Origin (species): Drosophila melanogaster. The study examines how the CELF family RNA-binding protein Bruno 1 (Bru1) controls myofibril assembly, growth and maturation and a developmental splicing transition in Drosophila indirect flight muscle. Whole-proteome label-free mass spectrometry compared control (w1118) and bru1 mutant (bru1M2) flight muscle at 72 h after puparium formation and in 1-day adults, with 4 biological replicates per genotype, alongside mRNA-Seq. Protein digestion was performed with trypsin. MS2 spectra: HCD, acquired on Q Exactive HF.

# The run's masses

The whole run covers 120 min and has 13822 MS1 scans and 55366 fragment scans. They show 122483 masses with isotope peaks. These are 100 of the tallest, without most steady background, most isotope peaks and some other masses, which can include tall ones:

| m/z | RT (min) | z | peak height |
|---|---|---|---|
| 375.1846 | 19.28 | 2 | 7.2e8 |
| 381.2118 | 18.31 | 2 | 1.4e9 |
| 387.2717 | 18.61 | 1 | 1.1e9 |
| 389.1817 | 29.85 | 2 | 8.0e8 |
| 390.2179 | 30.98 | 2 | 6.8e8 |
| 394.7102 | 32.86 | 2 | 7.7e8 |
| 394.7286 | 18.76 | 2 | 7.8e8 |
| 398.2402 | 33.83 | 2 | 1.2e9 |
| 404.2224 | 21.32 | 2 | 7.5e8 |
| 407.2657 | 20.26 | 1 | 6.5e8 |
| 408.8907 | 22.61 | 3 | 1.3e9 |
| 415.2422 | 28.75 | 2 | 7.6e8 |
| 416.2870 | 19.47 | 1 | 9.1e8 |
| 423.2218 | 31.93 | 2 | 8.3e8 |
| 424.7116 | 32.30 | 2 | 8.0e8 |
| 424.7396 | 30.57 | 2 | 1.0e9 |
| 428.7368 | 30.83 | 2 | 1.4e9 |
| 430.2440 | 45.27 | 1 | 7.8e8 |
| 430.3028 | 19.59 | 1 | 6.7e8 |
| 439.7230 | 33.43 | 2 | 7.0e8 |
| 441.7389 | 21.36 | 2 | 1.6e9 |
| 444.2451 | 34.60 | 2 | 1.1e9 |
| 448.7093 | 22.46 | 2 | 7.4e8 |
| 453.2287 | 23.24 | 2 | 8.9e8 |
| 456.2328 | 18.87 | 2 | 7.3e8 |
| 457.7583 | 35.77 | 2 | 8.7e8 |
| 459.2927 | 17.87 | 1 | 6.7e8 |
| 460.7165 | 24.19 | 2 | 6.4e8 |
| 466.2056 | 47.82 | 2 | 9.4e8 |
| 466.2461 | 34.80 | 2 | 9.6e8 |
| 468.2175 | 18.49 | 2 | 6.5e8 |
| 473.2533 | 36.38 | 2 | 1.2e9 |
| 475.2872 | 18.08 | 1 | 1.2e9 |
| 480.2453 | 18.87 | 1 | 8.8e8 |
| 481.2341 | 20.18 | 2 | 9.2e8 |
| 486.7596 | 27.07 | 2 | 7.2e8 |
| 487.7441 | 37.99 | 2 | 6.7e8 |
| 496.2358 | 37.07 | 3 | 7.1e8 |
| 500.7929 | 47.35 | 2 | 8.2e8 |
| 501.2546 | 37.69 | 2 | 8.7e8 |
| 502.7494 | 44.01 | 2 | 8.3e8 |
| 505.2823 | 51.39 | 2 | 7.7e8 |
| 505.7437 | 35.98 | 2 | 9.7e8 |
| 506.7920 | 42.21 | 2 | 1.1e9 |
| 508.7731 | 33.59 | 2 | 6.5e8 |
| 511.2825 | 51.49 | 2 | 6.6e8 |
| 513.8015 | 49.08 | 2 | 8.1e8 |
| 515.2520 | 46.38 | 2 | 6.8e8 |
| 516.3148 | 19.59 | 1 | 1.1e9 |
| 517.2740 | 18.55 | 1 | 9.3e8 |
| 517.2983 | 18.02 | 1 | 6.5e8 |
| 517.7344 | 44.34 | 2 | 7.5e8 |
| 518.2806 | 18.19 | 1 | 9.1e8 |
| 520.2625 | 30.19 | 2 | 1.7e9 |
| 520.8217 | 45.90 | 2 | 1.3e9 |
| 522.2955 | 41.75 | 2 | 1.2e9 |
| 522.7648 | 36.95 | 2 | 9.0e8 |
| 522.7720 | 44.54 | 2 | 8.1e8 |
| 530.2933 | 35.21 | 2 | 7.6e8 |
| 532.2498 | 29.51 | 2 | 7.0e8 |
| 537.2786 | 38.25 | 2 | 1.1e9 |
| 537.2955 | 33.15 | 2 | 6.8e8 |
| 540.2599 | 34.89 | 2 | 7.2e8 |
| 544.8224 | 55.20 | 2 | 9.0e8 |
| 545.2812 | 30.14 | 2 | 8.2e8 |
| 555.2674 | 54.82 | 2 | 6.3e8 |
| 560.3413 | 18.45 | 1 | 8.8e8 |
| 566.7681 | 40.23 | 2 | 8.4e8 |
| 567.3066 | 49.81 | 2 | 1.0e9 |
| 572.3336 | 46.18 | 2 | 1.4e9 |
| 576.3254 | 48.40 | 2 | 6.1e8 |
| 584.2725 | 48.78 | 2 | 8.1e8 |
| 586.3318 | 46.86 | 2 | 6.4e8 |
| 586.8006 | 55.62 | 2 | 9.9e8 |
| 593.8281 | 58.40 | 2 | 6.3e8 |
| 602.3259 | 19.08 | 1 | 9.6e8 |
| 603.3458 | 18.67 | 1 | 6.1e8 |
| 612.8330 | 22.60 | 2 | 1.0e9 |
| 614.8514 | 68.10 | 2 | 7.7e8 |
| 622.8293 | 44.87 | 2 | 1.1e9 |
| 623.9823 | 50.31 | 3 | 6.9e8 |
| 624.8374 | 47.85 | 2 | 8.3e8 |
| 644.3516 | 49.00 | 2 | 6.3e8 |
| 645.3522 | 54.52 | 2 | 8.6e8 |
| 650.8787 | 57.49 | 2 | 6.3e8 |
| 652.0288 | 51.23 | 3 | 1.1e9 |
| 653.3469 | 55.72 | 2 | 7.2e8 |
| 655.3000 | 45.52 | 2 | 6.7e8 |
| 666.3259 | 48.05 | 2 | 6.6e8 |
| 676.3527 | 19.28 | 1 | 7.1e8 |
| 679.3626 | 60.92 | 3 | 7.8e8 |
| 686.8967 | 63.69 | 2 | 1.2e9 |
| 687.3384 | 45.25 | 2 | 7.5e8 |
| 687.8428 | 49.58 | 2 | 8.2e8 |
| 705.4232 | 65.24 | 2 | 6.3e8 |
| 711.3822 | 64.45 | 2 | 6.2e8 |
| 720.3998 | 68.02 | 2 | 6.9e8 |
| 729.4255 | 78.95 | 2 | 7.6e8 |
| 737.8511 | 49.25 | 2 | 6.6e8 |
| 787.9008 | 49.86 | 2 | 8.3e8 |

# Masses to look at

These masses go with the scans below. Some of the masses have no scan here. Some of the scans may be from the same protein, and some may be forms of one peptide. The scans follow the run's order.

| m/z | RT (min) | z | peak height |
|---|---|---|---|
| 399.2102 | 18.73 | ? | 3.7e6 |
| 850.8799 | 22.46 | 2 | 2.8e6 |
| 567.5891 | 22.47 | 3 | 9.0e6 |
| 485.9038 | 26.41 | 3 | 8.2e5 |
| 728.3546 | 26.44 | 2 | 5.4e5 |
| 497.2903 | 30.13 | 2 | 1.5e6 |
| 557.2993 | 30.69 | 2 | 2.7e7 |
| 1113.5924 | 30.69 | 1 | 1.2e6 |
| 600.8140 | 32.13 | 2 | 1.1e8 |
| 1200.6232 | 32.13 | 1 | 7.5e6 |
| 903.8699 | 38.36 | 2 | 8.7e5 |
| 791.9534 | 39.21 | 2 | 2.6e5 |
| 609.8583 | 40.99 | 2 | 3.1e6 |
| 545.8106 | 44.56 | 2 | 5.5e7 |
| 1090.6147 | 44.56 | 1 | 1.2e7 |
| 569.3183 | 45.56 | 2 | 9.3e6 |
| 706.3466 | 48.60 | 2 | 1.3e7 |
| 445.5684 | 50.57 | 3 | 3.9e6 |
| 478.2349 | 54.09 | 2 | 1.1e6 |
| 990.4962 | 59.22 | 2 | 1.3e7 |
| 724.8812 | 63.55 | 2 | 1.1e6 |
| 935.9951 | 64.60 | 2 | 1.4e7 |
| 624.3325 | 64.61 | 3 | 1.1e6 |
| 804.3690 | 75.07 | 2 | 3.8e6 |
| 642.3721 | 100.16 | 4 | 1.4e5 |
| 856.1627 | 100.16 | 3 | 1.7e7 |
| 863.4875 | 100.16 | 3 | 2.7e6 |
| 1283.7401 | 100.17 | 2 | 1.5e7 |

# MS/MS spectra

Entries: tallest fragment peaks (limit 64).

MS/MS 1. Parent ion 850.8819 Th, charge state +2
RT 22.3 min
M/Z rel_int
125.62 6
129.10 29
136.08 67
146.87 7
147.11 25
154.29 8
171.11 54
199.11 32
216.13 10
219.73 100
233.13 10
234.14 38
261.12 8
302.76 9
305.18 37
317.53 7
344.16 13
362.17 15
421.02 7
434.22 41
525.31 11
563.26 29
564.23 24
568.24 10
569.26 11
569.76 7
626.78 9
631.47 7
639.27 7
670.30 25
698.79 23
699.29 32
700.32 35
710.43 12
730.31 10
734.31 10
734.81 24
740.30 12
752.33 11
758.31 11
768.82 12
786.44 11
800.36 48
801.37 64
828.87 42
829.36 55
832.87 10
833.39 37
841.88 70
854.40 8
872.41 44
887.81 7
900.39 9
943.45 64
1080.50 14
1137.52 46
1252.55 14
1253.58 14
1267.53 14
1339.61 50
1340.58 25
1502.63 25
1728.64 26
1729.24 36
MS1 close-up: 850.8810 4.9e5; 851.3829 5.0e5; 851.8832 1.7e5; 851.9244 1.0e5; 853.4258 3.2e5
Fragment assignments:
- y1-18, 129.10
- immonium Y, 136.08
- y1, 147.11
- a2, 171.11
- b2, 199.11
- y2-18, 216.13
- internal PY-28, 233.13
- y2, 234.14
- internal PY, 261.12
- y3, 305.18
- b3-18, 344.16
- b3, 362.17
- y4, 434.22
- y5, 563.26
- b5, 564.23
- y11(2+), 569.26
- b11(2+), 569.76
- y12(2+), 626.78
- y13(2+), 670.30
- b13(2+), 698.79
- b13(2+) M+1, 699.29
- y6, 700.32
- a7, 730.31
- b14(2+), 734.31
- b7-18, 740.30
- b7, 758.31
- b15-18(2+), 768.82
- y15(2+), 800.36
- y7, 801.37
- b8, 829.36
- parent-18(2+), 841.88
- y8-18, 854.40
- y8, 872.41
- b9, 900.39
- y9, 943.45
- y10, 1080.50
- y11, 1137.52
- y12, 1252.55
- b12, 1267.53
- y13, 1339.61
- y14, 1502.63
Interpretation: TPYSDGHAATHEEASK
Certainty: near certain, 99%
Next best: none in contention

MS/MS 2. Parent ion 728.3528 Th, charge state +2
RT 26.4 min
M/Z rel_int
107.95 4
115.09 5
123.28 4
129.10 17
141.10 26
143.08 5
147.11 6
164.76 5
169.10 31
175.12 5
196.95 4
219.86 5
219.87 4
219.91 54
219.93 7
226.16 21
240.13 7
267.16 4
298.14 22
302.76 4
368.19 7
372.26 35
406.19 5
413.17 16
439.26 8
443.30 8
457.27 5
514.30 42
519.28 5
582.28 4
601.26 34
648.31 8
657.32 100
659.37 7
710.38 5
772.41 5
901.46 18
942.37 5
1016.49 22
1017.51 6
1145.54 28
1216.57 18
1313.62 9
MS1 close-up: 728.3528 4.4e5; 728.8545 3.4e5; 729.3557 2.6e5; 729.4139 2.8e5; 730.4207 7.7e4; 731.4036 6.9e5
Fragment assignments:
- a2, 115.09
- y1-18, 129.10
- internal AP-28, 141.10
- b2, 143.08
- y1, 147.11
- internal AP, 169.10
- internal PK, 226.16
- b3, 240.13
- internal PAE, 298.14
- y3, 372.26
- internal PAED, 413.17
- y4, 443.30
- y12-18(2+), 648.31
- y12(2+), 657.32
- y8, 901.46
- b9, 942.37
- y9, 1016.49
- y10, 1145.54
- y11, 1216.57
- y12, 1313.62
Interpretation: AAPAEDEEEAAPKK
Certainty: near certain, 99%
Next best: none in contention

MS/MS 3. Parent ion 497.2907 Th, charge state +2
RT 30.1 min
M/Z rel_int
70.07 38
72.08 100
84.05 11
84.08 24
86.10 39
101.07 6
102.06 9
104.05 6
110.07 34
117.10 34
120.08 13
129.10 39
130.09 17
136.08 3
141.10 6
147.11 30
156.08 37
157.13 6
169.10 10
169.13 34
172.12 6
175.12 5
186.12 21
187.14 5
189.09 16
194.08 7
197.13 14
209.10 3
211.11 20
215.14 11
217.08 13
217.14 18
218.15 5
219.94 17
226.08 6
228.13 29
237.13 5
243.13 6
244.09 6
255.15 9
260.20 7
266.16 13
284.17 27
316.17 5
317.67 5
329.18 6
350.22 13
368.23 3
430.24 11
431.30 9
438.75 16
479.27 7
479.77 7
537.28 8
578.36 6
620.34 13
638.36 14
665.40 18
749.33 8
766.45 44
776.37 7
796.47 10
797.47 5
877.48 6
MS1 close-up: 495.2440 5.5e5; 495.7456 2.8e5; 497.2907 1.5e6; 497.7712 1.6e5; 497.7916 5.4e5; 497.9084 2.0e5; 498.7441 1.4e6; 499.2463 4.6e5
Fragment assignments:
- immonium V, 72.08
- immonium Q-17, 84.05
- immonium K-17, 84.08
- immonium Q, 101.07
- immonium F, 120.08
- y1-18, 129.10
- y1-17, 130.09
- y1, 147.11
- b2-17, 211.11
- b2, 228.13
- b3, 329.18
- y3, 431.30
- y7-18(2+), 438.75
- y4, 578.36
- y5, 665.40
- y6, 766.45
- y7-17, 877.48
Interpretation: VQTSFK[Carbamidomethyl]VK
Certainty: likely, 75%
Next best: none in contention

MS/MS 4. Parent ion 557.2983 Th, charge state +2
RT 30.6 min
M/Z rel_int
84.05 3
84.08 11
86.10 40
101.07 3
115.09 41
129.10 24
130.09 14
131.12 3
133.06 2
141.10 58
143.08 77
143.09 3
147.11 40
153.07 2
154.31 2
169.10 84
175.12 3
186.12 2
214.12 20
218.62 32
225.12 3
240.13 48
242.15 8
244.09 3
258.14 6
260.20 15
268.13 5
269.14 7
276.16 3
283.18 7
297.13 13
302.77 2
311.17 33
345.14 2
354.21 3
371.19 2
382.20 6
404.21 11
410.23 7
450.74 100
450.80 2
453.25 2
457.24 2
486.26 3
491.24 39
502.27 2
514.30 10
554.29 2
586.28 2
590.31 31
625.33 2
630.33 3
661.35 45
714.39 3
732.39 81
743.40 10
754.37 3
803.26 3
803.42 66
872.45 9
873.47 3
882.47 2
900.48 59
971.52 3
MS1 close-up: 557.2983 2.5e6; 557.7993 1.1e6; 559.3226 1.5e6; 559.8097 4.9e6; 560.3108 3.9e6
Fragment assignments:
- immonium E-18, 84.05
- immonium K-17, 84.08
- a2, 115.09
- y1-18, 129.10
- y1-17, 130.09
- internal AP-28, 141.10
- b2, 143.08
- y1, 147.11
- internal AP, 169.10
- a3, 186.12
- b3, 214.12
- internal AAP, 240.13
- internal AAV, 242.15
- y2-18, 258.14
- y2, 276.16
- a4, 283.18
- b4, 311.17
- internal SGAE, 345.14
- a5, 354.21
- b5, 382.20
- y4, 404.21
- y10(2+), 450.74
- b6, 453.25
- y11(2+), 486.26
- y5, 491.24
- y6, 590.31
- y7, 661.35
- y8, 732.39
- y9, 803.42
- y10-18, 882.47
- y10, 900.48
- y11, 971.52
Interpretation: AAAPAAAVSGAEK
Certainty: near certain, 99%
Next best: none in contention

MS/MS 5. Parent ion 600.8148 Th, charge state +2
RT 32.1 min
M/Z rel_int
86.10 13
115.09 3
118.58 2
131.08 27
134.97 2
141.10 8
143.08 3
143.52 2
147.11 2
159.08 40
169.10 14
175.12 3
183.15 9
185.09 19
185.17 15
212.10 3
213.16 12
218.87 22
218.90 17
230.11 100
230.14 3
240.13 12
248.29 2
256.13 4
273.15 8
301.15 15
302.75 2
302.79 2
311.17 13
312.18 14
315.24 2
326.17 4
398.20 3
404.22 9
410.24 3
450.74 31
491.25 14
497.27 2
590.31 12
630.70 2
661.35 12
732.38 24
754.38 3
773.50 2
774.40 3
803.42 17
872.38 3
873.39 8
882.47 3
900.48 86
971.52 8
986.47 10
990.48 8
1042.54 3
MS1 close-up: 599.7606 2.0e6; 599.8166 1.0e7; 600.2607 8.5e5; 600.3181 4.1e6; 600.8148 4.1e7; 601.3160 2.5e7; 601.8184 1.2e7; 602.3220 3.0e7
Against scan 4, the neutral mass is about 87.03 Da heavier. The peaks in common include that scan's y5, y6, y7, y8, y9, y10, y10(2+) and y11. Shifted by that mass: scan 4's b2 to 230.11 (b3 here), b3 to 301.15 (b4 here), b4 to 398.20 (b5 here).
Fragment assignments:
- internal AA-28, 115.09
- a2, 131.08
- internal AP-28, 141.10
- internal AA, 143.08
- y1, 147.11
- b2, 159.08
- internal AP, 169.10
- b3-18, 212.10
- b3, 230.11
- internal AAP, 240.13
- a4, 273.15
- b4, 301.15
- internal AAAP, 311.17
- b5, 398.20
- y4, 404.22
- internal PAAAV, 410.24
- y10(2+), 450.74
- y5, 491.25
- internal PAAAVS, 497.27
- y6, 590.31
- y7, 661.35
- y8, 732.38
- y9, 803.42
- y10-18, 882.47
- y10, 900.48
- y11, 971.52
- y12, 1042.54
Interpretation: SAAAPAAAVSGAEK
Certainty: near certain, 99%
Next best: none in contention

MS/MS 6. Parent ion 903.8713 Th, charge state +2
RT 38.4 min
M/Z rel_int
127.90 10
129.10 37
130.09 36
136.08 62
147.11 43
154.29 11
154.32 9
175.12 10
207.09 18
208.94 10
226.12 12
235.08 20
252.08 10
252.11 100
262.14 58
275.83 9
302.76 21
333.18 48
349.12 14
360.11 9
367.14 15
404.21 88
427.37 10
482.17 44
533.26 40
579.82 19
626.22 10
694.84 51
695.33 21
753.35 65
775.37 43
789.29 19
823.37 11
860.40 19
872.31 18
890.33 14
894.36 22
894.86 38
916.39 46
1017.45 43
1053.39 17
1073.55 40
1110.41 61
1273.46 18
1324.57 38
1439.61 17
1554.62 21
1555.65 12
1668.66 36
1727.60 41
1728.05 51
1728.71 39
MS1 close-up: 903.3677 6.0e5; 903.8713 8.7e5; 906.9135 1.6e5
Fragment assignments:
- y1-18, 129.10
- y1-17, 130.09
- immonium Y, 136.08
- y1, 147.11
- b2-17, 235.08
- b2, 252.11
- y2, 262.14
- y3, 333.18
- b3-18, 349.12
- b3, 367.14
- y4, 404.21
- b4, 482.17
- y5, 533.26
- b6, 626.22
- y7, 753.35
- b7, 789.29
- b8-18, 872.31
- b8, 890.33
- parent-18(2+), 894.36
- parent-17(2+), 894.86
- y8, 916.39
- y9, 1017.45
- b9, 1053.39
- b10, 1110.41
- b11, 1273.46
- y12, 1324.57
- y13, 1439.61
- y14, 1554.62
- y15, 1668.66
Interpretation: HNDDGSYTYGYEAADK isolated at M+1
Certainty: near certain, 99%
Next best: none in contention

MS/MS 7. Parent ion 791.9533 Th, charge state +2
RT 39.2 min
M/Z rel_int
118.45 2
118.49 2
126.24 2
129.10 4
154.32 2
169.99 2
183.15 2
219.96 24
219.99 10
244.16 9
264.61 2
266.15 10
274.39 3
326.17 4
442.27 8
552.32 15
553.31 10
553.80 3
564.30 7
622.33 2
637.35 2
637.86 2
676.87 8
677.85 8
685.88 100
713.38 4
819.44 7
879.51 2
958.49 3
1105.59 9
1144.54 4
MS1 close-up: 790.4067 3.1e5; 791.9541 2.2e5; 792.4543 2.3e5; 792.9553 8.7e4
Fragment assignments:
- y1-18, 129.10
- y2, 244.16
- internal PPA, 266.15
- y5, 552.32
- y11(2+), 553.31
- y13(2+), 637.35
- y14-18(2+), 676.87
- y14(2+), 685.88
- y9, 879.51
- y11, 1105.59
Interpretation: LVPPAPEGAAKPPNPK
Certainty: very likely, 90%
Next best: none in contention

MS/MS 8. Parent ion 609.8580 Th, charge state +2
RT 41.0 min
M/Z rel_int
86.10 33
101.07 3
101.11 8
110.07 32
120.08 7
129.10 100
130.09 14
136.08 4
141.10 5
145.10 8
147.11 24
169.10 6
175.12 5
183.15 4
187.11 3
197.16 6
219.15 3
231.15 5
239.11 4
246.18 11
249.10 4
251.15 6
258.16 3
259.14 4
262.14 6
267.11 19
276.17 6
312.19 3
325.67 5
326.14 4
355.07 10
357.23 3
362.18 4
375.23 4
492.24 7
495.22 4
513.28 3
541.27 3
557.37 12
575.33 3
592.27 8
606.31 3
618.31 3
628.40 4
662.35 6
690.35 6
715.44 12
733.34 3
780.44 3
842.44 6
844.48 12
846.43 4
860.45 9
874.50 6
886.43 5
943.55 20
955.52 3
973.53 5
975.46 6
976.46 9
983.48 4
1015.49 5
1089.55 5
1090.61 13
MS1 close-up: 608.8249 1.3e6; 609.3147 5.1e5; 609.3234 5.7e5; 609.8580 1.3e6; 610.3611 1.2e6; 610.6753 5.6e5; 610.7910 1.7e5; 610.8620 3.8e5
Fragment assignments:
- immonium L/I, 86.10
- a1, 101.11
- immonium F, 120.08
- y1-18, 129.10
- y1-17, 130.09
- y1, 147.11
- y2, 246.18
- b2-18, 258.16
- b2-17, 259.14
- b2, 276.17
- internal PTI, 312.19
- b3-18, 357.23
- b3, 375.23
- y5, 557.37
- y6, 628.40
- b6, 662.35
- y7, 715.44
- b8-18, 842.44
- y8, 844.48
- b8, 860.45
- y9, 943.55
- b9-18, 955.52
- b9, 973.53
- y10, 1090.61
Interpretation: KFVESAPTIVK
Certainty: near certain, 99%
Next best: none in contention

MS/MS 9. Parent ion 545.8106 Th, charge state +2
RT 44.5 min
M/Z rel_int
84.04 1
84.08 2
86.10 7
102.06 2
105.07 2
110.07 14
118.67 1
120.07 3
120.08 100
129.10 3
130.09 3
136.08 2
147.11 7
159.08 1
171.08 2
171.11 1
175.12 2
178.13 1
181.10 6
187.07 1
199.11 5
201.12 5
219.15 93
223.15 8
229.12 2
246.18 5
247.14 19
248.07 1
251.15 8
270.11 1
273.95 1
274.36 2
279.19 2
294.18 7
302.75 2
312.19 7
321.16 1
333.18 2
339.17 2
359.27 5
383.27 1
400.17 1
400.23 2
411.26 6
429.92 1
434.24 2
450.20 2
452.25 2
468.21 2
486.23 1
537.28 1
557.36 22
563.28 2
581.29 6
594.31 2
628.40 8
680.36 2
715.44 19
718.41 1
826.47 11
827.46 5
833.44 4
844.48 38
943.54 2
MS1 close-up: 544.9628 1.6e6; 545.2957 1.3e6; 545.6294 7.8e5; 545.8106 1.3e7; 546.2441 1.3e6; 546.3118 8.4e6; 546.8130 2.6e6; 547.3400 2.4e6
Relative to scan 8, the neutral mass is about 128.09 Da lighter. Recurring here: that scan's y1, y2, y5, y6, y7, y8 and y9. Moved by the same mass: that scan's b3 to 247.14 (b2 here).
Fragment assignments:
- immonium E-18, 84.04
- immonium K-17, 84.08
- immonium L/I, 86.10
- immonium E, 102.06
- immonium F, 120.08
- y1-18, 129.10
- y1-17, 130.09
- y1, 147.11
- internal SA, 159.08
- internal PT-28, 171.11
- internal PT-18, 181.10
- internal PT, 199.11
- internal VE-28, 201.12
- a2, 219.15
- internal VE, 229.12
- y2, 246.18
- b2, 247.14
- y5(2+), 279.19
- internal PTI-18, 294.18
- internal PTI, 312.19
- y3, 359.27
- internal PTIV, 411.26
- y5, 557.36
- y6, 628.40
- y7, 715.44
- y8-18, 826.47
- y8, 844.48
- y9, 943.54
Interpretation: FVESAPTIVK
Certainty: near certain, 99%
Next best: none in contention

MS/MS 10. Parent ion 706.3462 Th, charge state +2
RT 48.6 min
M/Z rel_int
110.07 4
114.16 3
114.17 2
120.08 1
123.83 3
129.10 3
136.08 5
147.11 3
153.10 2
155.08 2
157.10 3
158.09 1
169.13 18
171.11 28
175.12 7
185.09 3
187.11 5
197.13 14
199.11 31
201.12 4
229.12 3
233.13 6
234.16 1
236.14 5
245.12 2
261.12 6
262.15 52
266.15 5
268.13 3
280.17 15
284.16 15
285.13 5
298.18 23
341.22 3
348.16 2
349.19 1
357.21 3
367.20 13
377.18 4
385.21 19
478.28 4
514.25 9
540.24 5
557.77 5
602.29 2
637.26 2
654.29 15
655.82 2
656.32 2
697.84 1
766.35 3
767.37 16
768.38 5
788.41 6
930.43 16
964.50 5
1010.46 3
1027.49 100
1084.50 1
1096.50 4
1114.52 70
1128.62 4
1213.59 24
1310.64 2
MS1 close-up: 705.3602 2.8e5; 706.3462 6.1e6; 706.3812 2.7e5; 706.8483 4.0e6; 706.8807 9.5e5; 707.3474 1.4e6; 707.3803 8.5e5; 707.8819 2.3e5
Fragment assignments:
- immonium Y, 136.08
- internal SP-28, 157.10
- y1-17, 158.09
- internal PV-28, 169.13
- a2, 171.11
- y1, 175.12
- internal SP, 185.09
- internal VS, 187.11
- internal PV, 197.13
- b2, 199.11
- internal PY-28, 233.13
- y2-17, 245.12
- internal PY, 261.12
- y2, 262.15
- internal PVS-18, 266.15
- b3-18, 280.17
- internal PVS, 284.16
- b3, 298.18
- internal SPY, 348.16
- a4, 357.21
- b4-18, 367.20
- y3, 377.18
- b4, 385.21
- y8(2+), 514.25
- y4, 540.24
- y9(2+), 557.77
- y5-17, 637.26
- y5, 654.29
- y11(2+), 655.82
- y11(2+) M+1, 656.32
- parent-17(2+), 697.84
- y6, 767.37
- y7, 930.43
- y8-17, 1010.46
- y8, 1027.49
- y9-18, 1096.50
- y9, 1114.52
- y10, 1213.59
- y11, 1310.64
Interpretation: TPVSPYLNYDSR
Certainty: near certain, 99%
Next best: none in contention

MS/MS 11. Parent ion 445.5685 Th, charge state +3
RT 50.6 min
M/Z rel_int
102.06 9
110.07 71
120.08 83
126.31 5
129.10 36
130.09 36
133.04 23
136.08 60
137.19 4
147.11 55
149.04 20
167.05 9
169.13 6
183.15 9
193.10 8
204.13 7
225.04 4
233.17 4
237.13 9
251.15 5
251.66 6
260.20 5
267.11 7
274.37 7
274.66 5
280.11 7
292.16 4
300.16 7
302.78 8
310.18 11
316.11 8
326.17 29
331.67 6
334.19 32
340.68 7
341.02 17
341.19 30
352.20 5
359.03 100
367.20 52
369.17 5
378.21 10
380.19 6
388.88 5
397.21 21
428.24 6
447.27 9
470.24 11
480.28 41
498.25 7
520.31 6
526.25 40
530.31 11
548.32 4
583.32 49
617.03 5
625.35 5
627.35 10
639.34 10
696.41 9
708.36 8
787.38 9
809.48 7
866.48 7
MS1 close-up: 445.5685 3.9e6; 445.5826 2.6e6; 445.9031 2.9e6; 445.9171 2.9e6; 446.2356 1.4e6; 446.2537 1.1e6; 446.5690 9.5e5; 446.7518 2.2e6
Fragment assignments: -
Interpretation: none found

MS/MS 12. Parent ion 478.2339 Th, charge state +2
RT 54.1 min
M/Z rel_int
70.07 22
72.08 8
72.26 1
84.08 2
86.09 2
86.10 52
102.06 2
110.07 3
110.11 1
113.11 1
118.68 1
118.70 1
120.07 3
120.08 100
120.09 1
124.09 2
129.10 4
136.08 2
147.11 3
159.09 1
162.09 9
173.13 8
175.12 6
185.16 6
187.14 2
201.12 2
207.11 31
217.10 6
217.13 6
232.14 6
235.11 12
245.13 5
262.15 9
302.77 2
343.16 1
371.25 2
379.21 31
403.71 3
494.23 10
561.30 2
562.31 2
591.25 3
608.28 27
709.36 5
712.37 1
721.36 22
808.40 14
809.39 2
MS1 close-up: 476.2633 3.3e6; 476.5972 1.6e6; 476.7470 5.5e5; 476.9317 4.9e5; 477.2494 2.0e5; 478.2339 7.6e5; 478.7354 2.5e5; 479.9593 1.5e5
Fragment assignments:
- immonium L/I, 86.10
- immonium F, 120.08
- internal SL-28, 173.13
- y1, 175.12
- internal SL, 201.12
- a2, 207.11
- b2-18, 217.10
- y2, 232.14
- b2, 235.11
- internal LND, 343.16
- y3, 379.21
- y4, 494.23
- y5-17, 591.25
- y5, 608.28
- y6, 721.36
- y7, 808.40
Interpretation: FSLNDFGR
Certainty: near certain, 99%
Next best: none in contention

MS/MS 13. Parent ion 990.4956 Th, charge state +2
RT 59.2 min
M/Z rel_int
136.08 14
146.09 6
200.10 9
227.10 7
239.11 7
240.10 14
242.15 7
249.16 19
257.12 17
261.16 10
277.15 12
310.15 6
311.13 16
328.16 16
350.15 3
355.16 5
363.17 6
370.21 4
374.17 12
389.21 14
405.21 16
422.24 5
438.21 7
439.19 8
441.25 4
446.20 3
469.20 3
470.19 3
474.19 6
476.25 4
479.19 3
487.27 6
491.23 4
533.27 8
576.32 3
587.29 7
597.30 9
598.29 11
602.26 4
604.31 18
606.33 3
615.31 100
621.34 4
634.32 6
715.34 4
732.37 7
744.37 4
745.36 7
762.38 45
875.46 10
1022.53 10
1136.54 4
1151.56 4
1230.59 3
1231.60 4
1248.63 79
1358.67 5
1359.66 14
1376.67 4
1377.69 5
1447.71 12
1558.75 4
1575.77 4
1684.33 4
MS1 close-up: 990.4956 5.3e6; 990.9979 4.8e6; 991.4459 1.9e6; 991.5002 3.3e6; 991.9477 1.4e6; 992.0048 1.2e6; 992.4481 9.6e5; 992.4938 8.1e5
Fragment assignments:
- immonium Y, 136.08
- internal QA, 200.10
- internal PE, 227.10
- internal LQ, 242.15
- a2, 249.16
- internal QQ, 257.12
- y2, 261.16
- b2, 277.15
- internal QQA, 328.16
- internal QPE, 355.16
- internal LQQ, 370.21
- internal PEF, 374.17
- y4, 389.21
- b3, 405.21
- internal LQQA, 441.25
- internal PEGAN, 469.20
- b4, 533.27
- a5, 576.32
- b5-17, 587.29
- y6-18, 597.30
- y6-17, 598.29
- b5, 604.31
- y6, 615.31
- internal PEFIF, 634.32
- b6-17, 715.34
- b6, 732.37
- y7-18, 744.37
- y7-17, 745.36
- y7, 762.38
- y8, 875.46
- y9, 1022.53
- y10, 1151.56
- y11-17, 1231.60
- y11, 1248.63
- y12-18, 1358.67
- y12-17, 1359.66
- y13, 1447.71
- y14-17, 1558.75
- y14, 1575.77
Interpretation: YLQQAQPEFIFPEGANK
Certainty: near certain, 99%
Next best: none in contention

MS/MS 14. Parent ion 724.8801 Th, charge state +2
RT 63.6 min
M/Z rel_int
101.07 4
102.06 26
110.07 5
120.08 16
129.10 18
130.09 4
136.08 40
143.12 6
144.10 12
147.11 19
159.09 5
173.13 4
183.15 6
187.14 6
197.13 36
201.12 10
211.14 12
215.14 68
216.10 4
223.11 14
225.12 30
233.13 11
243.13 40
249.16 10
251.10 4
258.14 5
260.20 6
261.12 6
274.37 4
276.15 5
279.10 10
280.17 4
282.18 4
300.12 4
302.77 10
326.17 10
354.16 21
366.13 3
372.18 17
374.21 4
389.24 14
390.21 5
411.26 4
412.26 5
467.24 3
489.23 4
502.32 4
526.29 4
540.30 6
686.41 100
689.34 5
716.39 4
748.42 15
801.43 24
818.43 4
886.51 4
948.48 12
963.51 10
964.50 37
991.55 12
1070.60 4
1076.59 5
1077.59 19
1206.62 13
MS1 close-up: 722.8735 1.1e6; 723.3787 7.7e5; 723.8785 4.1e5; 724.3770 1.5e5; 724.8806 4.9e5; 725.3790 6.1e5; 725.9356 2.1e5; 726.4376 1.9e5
Fragment assignments:
- a1, 102.06
- y1-18, 129.10
- y1-17, 130.09
- immonium Y, 136.08
- y1, 147.11
- internal SL-28, 173.13
- internal SL, 201.12
- a2, 215.14
- b2-18, 225.12
- b2, 243.13
- internal YD-28, 251.10
- y2-18, 258.14
- y2, 276.15
- internal YD, 279.10
- internal DPS, 300.12
- b3-18, 354.16
- b3, 372.18
- y3, 389.24
- internal PSLL, 411.26
- b4-18, 467.24
- internal LYDP, 489.23
- y4, 502.32
- internal PSLLE, 540.30
- y6, 686.41
- y7, 801.43
- y8, 964.50
- y9, 1077.59
- y10, 1206.62
Interpretation: ELELYDPSLLEK
Certainty: near certain, 99%
Next best: none in contention

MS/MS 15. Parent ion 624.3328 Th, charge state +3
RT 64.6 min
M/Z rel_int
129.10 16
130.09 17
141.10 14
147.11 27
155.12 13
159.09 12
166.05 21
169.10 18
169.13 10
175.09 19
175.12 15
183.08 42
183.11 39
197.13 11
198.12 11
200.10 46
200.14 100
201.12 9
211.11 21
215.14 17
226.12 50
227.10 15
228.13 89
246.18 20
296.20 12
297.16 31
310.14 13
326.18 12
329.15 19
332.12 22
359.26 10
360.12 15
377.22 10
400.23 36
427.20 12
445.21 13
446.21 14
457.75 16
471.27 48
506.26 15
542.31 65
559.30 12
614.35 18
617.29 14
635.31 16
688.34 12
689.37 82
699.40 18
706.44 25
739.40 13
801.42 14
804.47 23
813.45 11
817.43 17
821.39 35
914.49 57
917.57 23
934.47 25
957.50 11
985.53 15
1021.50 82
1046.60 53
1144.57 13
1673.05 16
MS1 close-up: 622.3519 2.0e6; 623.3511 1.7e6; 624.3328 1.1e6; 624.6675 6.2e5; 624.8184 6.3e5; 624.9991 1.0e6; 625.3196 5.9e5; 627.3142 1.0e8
Fragment assignments:
- y1, 175.12
- internal AAG, 200.10
- a2, 200.14
- b2-17, 211.11
- internal AGP, 226.12
- b2, 228.13
- internal APQ, 297.16
- y3-17, 326.18
- y4, 400.23
- y9(2+), 457.75
- y5, 471.27
- y6, 542.31
- internal PETAFA, 617.29
- y7, 689.37
- b7, 739.40
- y8, 817.43
- y9, 914.49
- b9, 957.50
- y10, 985.53
Interpretation: LNLPETAFAPQFAAGPAR
Certainty: near certain, 99%
Next best: none in contention

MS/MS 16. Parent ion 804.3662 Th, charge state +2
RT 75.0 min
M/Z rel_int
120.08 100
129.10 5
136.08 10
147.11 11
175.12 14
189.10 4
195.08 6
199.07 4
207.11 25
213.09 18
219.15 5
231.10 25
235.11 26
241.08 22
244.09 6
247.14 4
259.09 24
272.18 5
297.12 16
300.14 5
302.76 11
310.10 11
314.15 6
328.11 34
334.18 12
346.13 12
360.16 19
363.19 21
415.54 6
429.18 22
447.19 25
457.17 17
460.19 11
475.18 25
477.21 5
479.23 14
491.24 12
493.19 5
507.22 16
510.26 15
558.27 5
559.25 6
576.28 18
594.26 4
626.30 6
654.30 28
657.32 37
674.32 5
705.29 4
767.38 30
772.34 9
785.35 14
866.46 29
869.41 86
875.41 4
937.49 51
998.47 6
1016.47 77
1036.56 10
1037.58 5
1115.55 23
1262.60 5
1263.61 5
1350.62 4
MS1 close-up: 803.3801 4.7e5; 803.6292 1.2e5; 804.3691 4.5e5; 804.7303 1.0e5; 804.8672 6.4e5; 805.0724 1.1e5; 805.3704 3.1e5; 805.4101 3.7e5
Fragment assignments:
- immonium F, 120.08
- y1-18, 129.10
- y1, 147.11
- internal SF-28, 207.11
- internal PD, 213.09
- internal FV-28, 219.15
- a2, 231.10
- internal SF, 235.11
- b2-18, 241.08
- internal FV, 247.14
- b2, 259.09
- b3-18, 328.11
- internal SFV, 334.18
- internal FPD, 360.16
- y3, 363.19
- b4-18, 475.18
- b4, 493.19
- internal FPDF, 507.22
- y4, 510.26
- y9(2+), 558.27
- internal PDFFS, 594.26
- y5, 657.32
- y6, 772.34
- y7, 869.41
- y8-18, 998.47
- y8, 1016.47
- y9, 1115.55
- y10, 1262.60
- y10 M+1, 1263.61
Interpretation: EESFVFPDFFSEK
Certainty: near certain, 99%
Next best: none in contention

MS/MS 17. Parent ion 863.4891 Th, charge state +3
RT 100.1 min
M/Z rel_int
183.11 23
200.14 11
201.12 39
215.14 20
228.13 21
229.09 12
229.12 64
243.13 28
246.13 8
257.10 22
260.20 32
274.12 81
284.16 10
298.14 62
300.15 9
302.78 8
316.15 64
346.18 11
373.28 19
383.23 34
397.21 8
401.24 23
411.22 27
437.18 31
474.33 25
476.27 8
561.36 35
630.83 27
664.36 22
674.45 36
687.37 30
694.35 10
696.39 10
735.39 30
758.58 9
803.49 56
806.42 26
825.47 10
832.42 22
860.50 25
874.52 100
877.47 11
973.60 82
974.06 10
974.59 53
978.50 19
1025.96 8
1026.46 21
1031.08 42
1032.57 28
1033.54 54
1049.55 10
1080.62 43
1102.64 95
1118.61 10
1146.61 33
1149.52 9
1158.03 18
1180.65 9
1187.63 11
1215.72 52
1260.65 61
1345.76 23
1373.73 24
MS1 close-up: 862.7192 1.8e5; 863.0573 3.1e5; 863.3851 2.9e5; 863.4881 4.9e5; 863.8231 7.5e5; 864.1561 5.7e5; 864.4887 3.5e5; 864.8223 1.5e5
Fragment assignments: -
Interpretation: unassigned

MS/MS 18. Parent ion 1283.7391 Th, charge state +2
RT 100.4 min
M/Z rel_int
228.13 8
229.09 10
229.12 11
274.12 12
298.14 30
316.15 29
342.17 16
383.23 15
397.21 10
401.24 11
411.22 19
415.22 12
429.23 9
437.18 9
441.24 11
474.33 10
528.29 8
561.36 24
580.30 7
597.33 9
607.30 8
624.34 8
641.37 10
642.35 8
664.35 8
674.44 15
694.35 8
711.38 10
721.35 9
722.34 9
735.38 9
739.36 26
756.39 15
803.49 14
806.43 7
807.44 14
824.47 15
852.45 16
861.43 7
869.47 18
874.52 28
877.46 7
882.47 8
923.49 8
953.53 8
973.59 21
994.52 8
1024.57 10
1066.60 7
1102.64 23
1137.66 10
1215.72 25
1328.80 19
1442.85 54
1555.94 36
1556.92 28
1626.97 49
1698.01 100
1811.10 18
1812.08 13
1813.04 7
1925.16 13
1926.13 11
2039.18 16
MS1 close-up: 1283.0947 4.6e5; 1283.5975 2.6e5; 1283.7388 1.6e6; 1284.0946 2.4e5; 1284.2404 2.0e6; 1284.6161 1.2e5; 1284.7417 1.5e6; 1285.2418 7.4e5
Fragment assignments:
- internal NI, 228.13
- internal NN, 229.09
- b2, 229.12
- b3-18, 298.14
- b3, 316.15
- internal NNI, 342.17
- a4, 401.24
- b4-18, 411.22
- internal DSIV, 415.22
- b4, 429.23
- internal IVNN, 441.24
- y4, 474.33
- y5, 561.36
- b6-18, 624.34
- b6, 642.35
- y6, 674.44
- b7-17, 739.36
- b7, 756.39
- y7, 803.49
- b8-17, 852.45
- b8, 869.47
- y8, 874.52
- b9-17, 923.49
- y9, 973.59
- b10-17, 994.52
- y10, 1102.64
- y11, 1215.72
- y12, 1328.80
- y13, 1442.85
- y14, 1555.94
- y15, 1626.97
- y16, 1698.01
- y17, 1811.10
- y19, 2039.18
Interpretation: LDSIVNNIAALNLLEVAELSTLLK
Certainty: near certain, 99%
Next best: none in contention

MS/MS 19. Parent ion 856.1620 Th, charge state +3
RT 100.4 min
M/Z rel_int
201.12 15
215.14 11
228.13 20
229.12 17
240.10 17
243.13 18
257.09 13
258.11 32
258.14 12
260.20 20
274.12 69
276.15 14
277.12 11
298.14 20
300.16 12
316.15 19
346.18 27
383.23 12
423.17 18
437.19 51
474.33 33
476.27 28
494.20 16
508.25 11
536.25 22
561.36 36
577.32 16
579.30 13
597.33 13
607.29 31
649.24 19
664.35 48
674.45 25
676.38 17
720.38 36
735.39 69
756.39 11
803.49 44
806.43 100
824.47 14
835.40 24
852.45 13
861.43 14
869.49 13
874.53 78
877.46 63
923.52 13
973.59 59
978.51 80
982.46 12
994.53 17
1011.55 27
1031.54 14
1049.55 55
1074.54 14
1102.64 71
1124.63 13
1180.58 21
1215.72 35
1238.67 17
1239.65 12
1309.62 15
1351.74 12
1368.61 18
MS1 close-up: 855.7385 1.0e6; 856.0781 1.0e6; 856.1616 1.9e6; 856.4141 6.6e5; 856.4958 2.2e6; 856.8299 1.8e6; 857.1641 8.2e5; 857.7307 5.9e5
Same neutral mass as scan 18, at another charge and at about the same time. Recurring here: scan 18's y4, y5, y6, y7, y8, y9, y10 and y11.
Fragment assignments:
- a2, 201.12
- b2, 229.12
- y2, 260.20
- b3-18, 298.14
- internal EVA, 300.16
- b3, 316.15
- y4, 474.33
- y5, 561.36
- y6, 674.45
- b7, 756.39
- y7, 803.49
- b8-17, 852.45
- y8, 874.53
- y9, 973.59
- b10-17, 994.53
- b10, 1011.55
- y10, 1102.64
- b11, 1124.63
- y11, 1215.72
- b12, 1238.67
Interpretation: LDSIVNNIAALNLLEVAELSTLLK
Certainty: near certain, 99%
Next best: none in contention
Another precursor seems to contribute: LC[Carbamidomethyl]YVALDFEQEM[Oxidation]ATAAASTSLEK/3 at m/z 855.40, with b2 274.12, y2 276.15, b3 437.19, y4 476.27, b4 536.25, y5 577.32, b5 607.29, y6 664.35, b6 720.38, y7 735.39, y8 806.43, b7 835.40, y9 877.46, y10 978.51, b8 982.46, y11 1049.55, b11 1368.61

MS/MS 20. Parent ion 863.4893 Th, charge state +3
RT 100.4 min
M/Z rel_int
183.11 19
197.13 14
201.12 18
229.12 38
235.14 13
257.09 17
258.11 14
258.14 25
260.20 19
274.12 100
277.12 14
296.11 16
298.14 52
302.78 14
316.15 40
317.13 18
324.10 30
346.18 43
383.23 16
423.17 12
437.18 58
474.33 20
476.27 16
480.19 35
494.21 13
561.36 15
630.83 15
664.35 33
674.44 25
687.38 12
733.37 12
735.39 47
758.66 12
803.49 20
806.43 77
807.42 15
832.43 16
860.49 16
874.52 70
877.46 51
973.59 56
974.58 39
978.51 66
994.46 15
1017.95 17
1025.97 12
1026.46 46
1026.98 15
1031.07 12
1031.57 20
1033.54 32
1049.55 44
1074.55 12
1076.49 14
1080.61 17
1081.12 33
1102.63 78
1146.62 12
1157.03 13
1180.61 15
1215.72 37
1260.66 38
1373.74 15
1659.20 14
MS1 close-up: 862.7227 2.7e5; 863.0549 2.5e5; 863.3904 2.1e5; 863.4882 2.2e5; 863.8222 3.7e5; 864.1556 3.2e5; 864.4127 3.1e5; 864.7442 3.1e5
Fragment assignments: -
Interpretation: unidentified

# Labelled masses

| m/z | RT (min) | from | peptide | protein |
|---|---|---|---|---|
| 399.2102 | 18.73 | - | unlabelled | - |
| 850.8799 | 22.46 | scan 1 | TPYSDGHAATHEEASK | Tim23 |
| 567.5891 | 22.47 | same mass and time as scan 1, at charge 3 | TPYSDGHAATHEEASK | Tim23 |
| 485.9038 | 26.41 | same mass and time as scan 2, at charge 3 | AAPAEDEEEAAPKK | mRpL12 |
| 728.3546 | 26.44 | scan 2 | AAPAEDEEEAAPKK | mRpL12 |
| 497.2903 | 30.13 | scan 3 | VQTSFK[Carbamidomethyl]VK (uncertain) | mRpL12, if the peptide is right |
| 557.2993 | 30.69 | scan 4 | AAAPAAAVSGAEK | mRpL12 |
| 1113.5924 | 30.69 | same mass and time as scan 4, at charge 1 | AAAPAAAVSGAEK | mRpL12 |
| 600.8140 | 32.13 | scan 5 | SAAAPAAAVSGAEK | mRpL12 |
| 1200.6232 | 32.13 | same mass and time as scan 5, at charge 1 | SAAAPAAAVSGAEK | mRpL12 |
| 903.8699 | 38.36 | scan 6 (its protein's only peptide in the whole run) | HNDDGSYTYGYEAADK isolated at M+1 | Cpr97Eb (rests on one peptide) |
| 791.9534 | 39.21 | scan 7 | LVPPAPEGAAKPPNPK | mRpL12 |
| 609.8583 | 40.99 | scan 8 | KFVESAPTIVK | mRpL12 |
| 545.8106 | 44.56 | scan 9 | FVESAPTIVK | mRpL12 |
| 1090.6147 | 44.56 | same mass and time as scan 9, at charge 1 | FVESAPTIVK | mRpL12 |
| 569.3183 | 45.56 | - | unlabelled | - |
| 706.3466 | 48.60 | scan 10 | TPVSPYLNYDSR | Tim23 |
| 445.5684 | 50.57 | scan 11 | unlabelled | - |
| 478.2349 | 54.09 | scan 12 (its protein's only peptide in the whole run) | FSLNDFGR | Cpr97Eb (rests on one peptide) |
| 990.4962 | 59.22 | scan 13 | YLQQAQPEFIFPEGANK | Tim23 |
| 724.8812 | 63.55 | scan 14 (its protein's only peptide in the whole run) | ELELYDPSLLEK | CG10628 (rests on one peptide) |
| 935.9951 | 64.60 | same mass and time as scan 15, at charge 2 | LNLPETAFAPQFAAGPAR | mRpL12 |
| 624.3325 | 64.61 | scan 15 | LNLPETAFAPQFAAGPAR | mRpL12 |
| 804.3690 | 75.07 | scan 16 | EESFVFPDFFSEK | mRpL23 |
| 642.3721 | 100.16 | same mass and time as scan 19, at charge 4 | LDSIVNNIAALNLLEVAELSTLLK | mRpL12 |
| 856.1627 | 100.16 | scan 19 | LDSIVNNIAALNLLEVAELSTLLK | mRpL12 |
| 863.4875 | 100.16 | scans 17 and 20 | unlabelled | - |
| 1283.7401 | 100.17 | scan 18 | LDSIVNNIAALNLLEVAELSTLLK | mRpL12 |

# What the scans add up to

- Scans 1, 10 and 13: 3 peptides of SD19278p (Tim23, Q8MRW1). These scans cover residues 8-23 and 36-64 of its 206 residues.
- Scans 2, 4, 5, 7, 8, 9, 15, 18 and 19: 8 peptides of GM03767p (mRpL12, Q9VSR5). These scans cover residues 22-75, 78-109 and 147-157 of its 182 residues. Scan 3 may belong here too.
- Scans 6 and 12: 2 peptides of Cuticular protein 97Eb (Cpr97Eb, Q9VB81). These scans cover residues 38-53 and 146-153 of its 235 residues.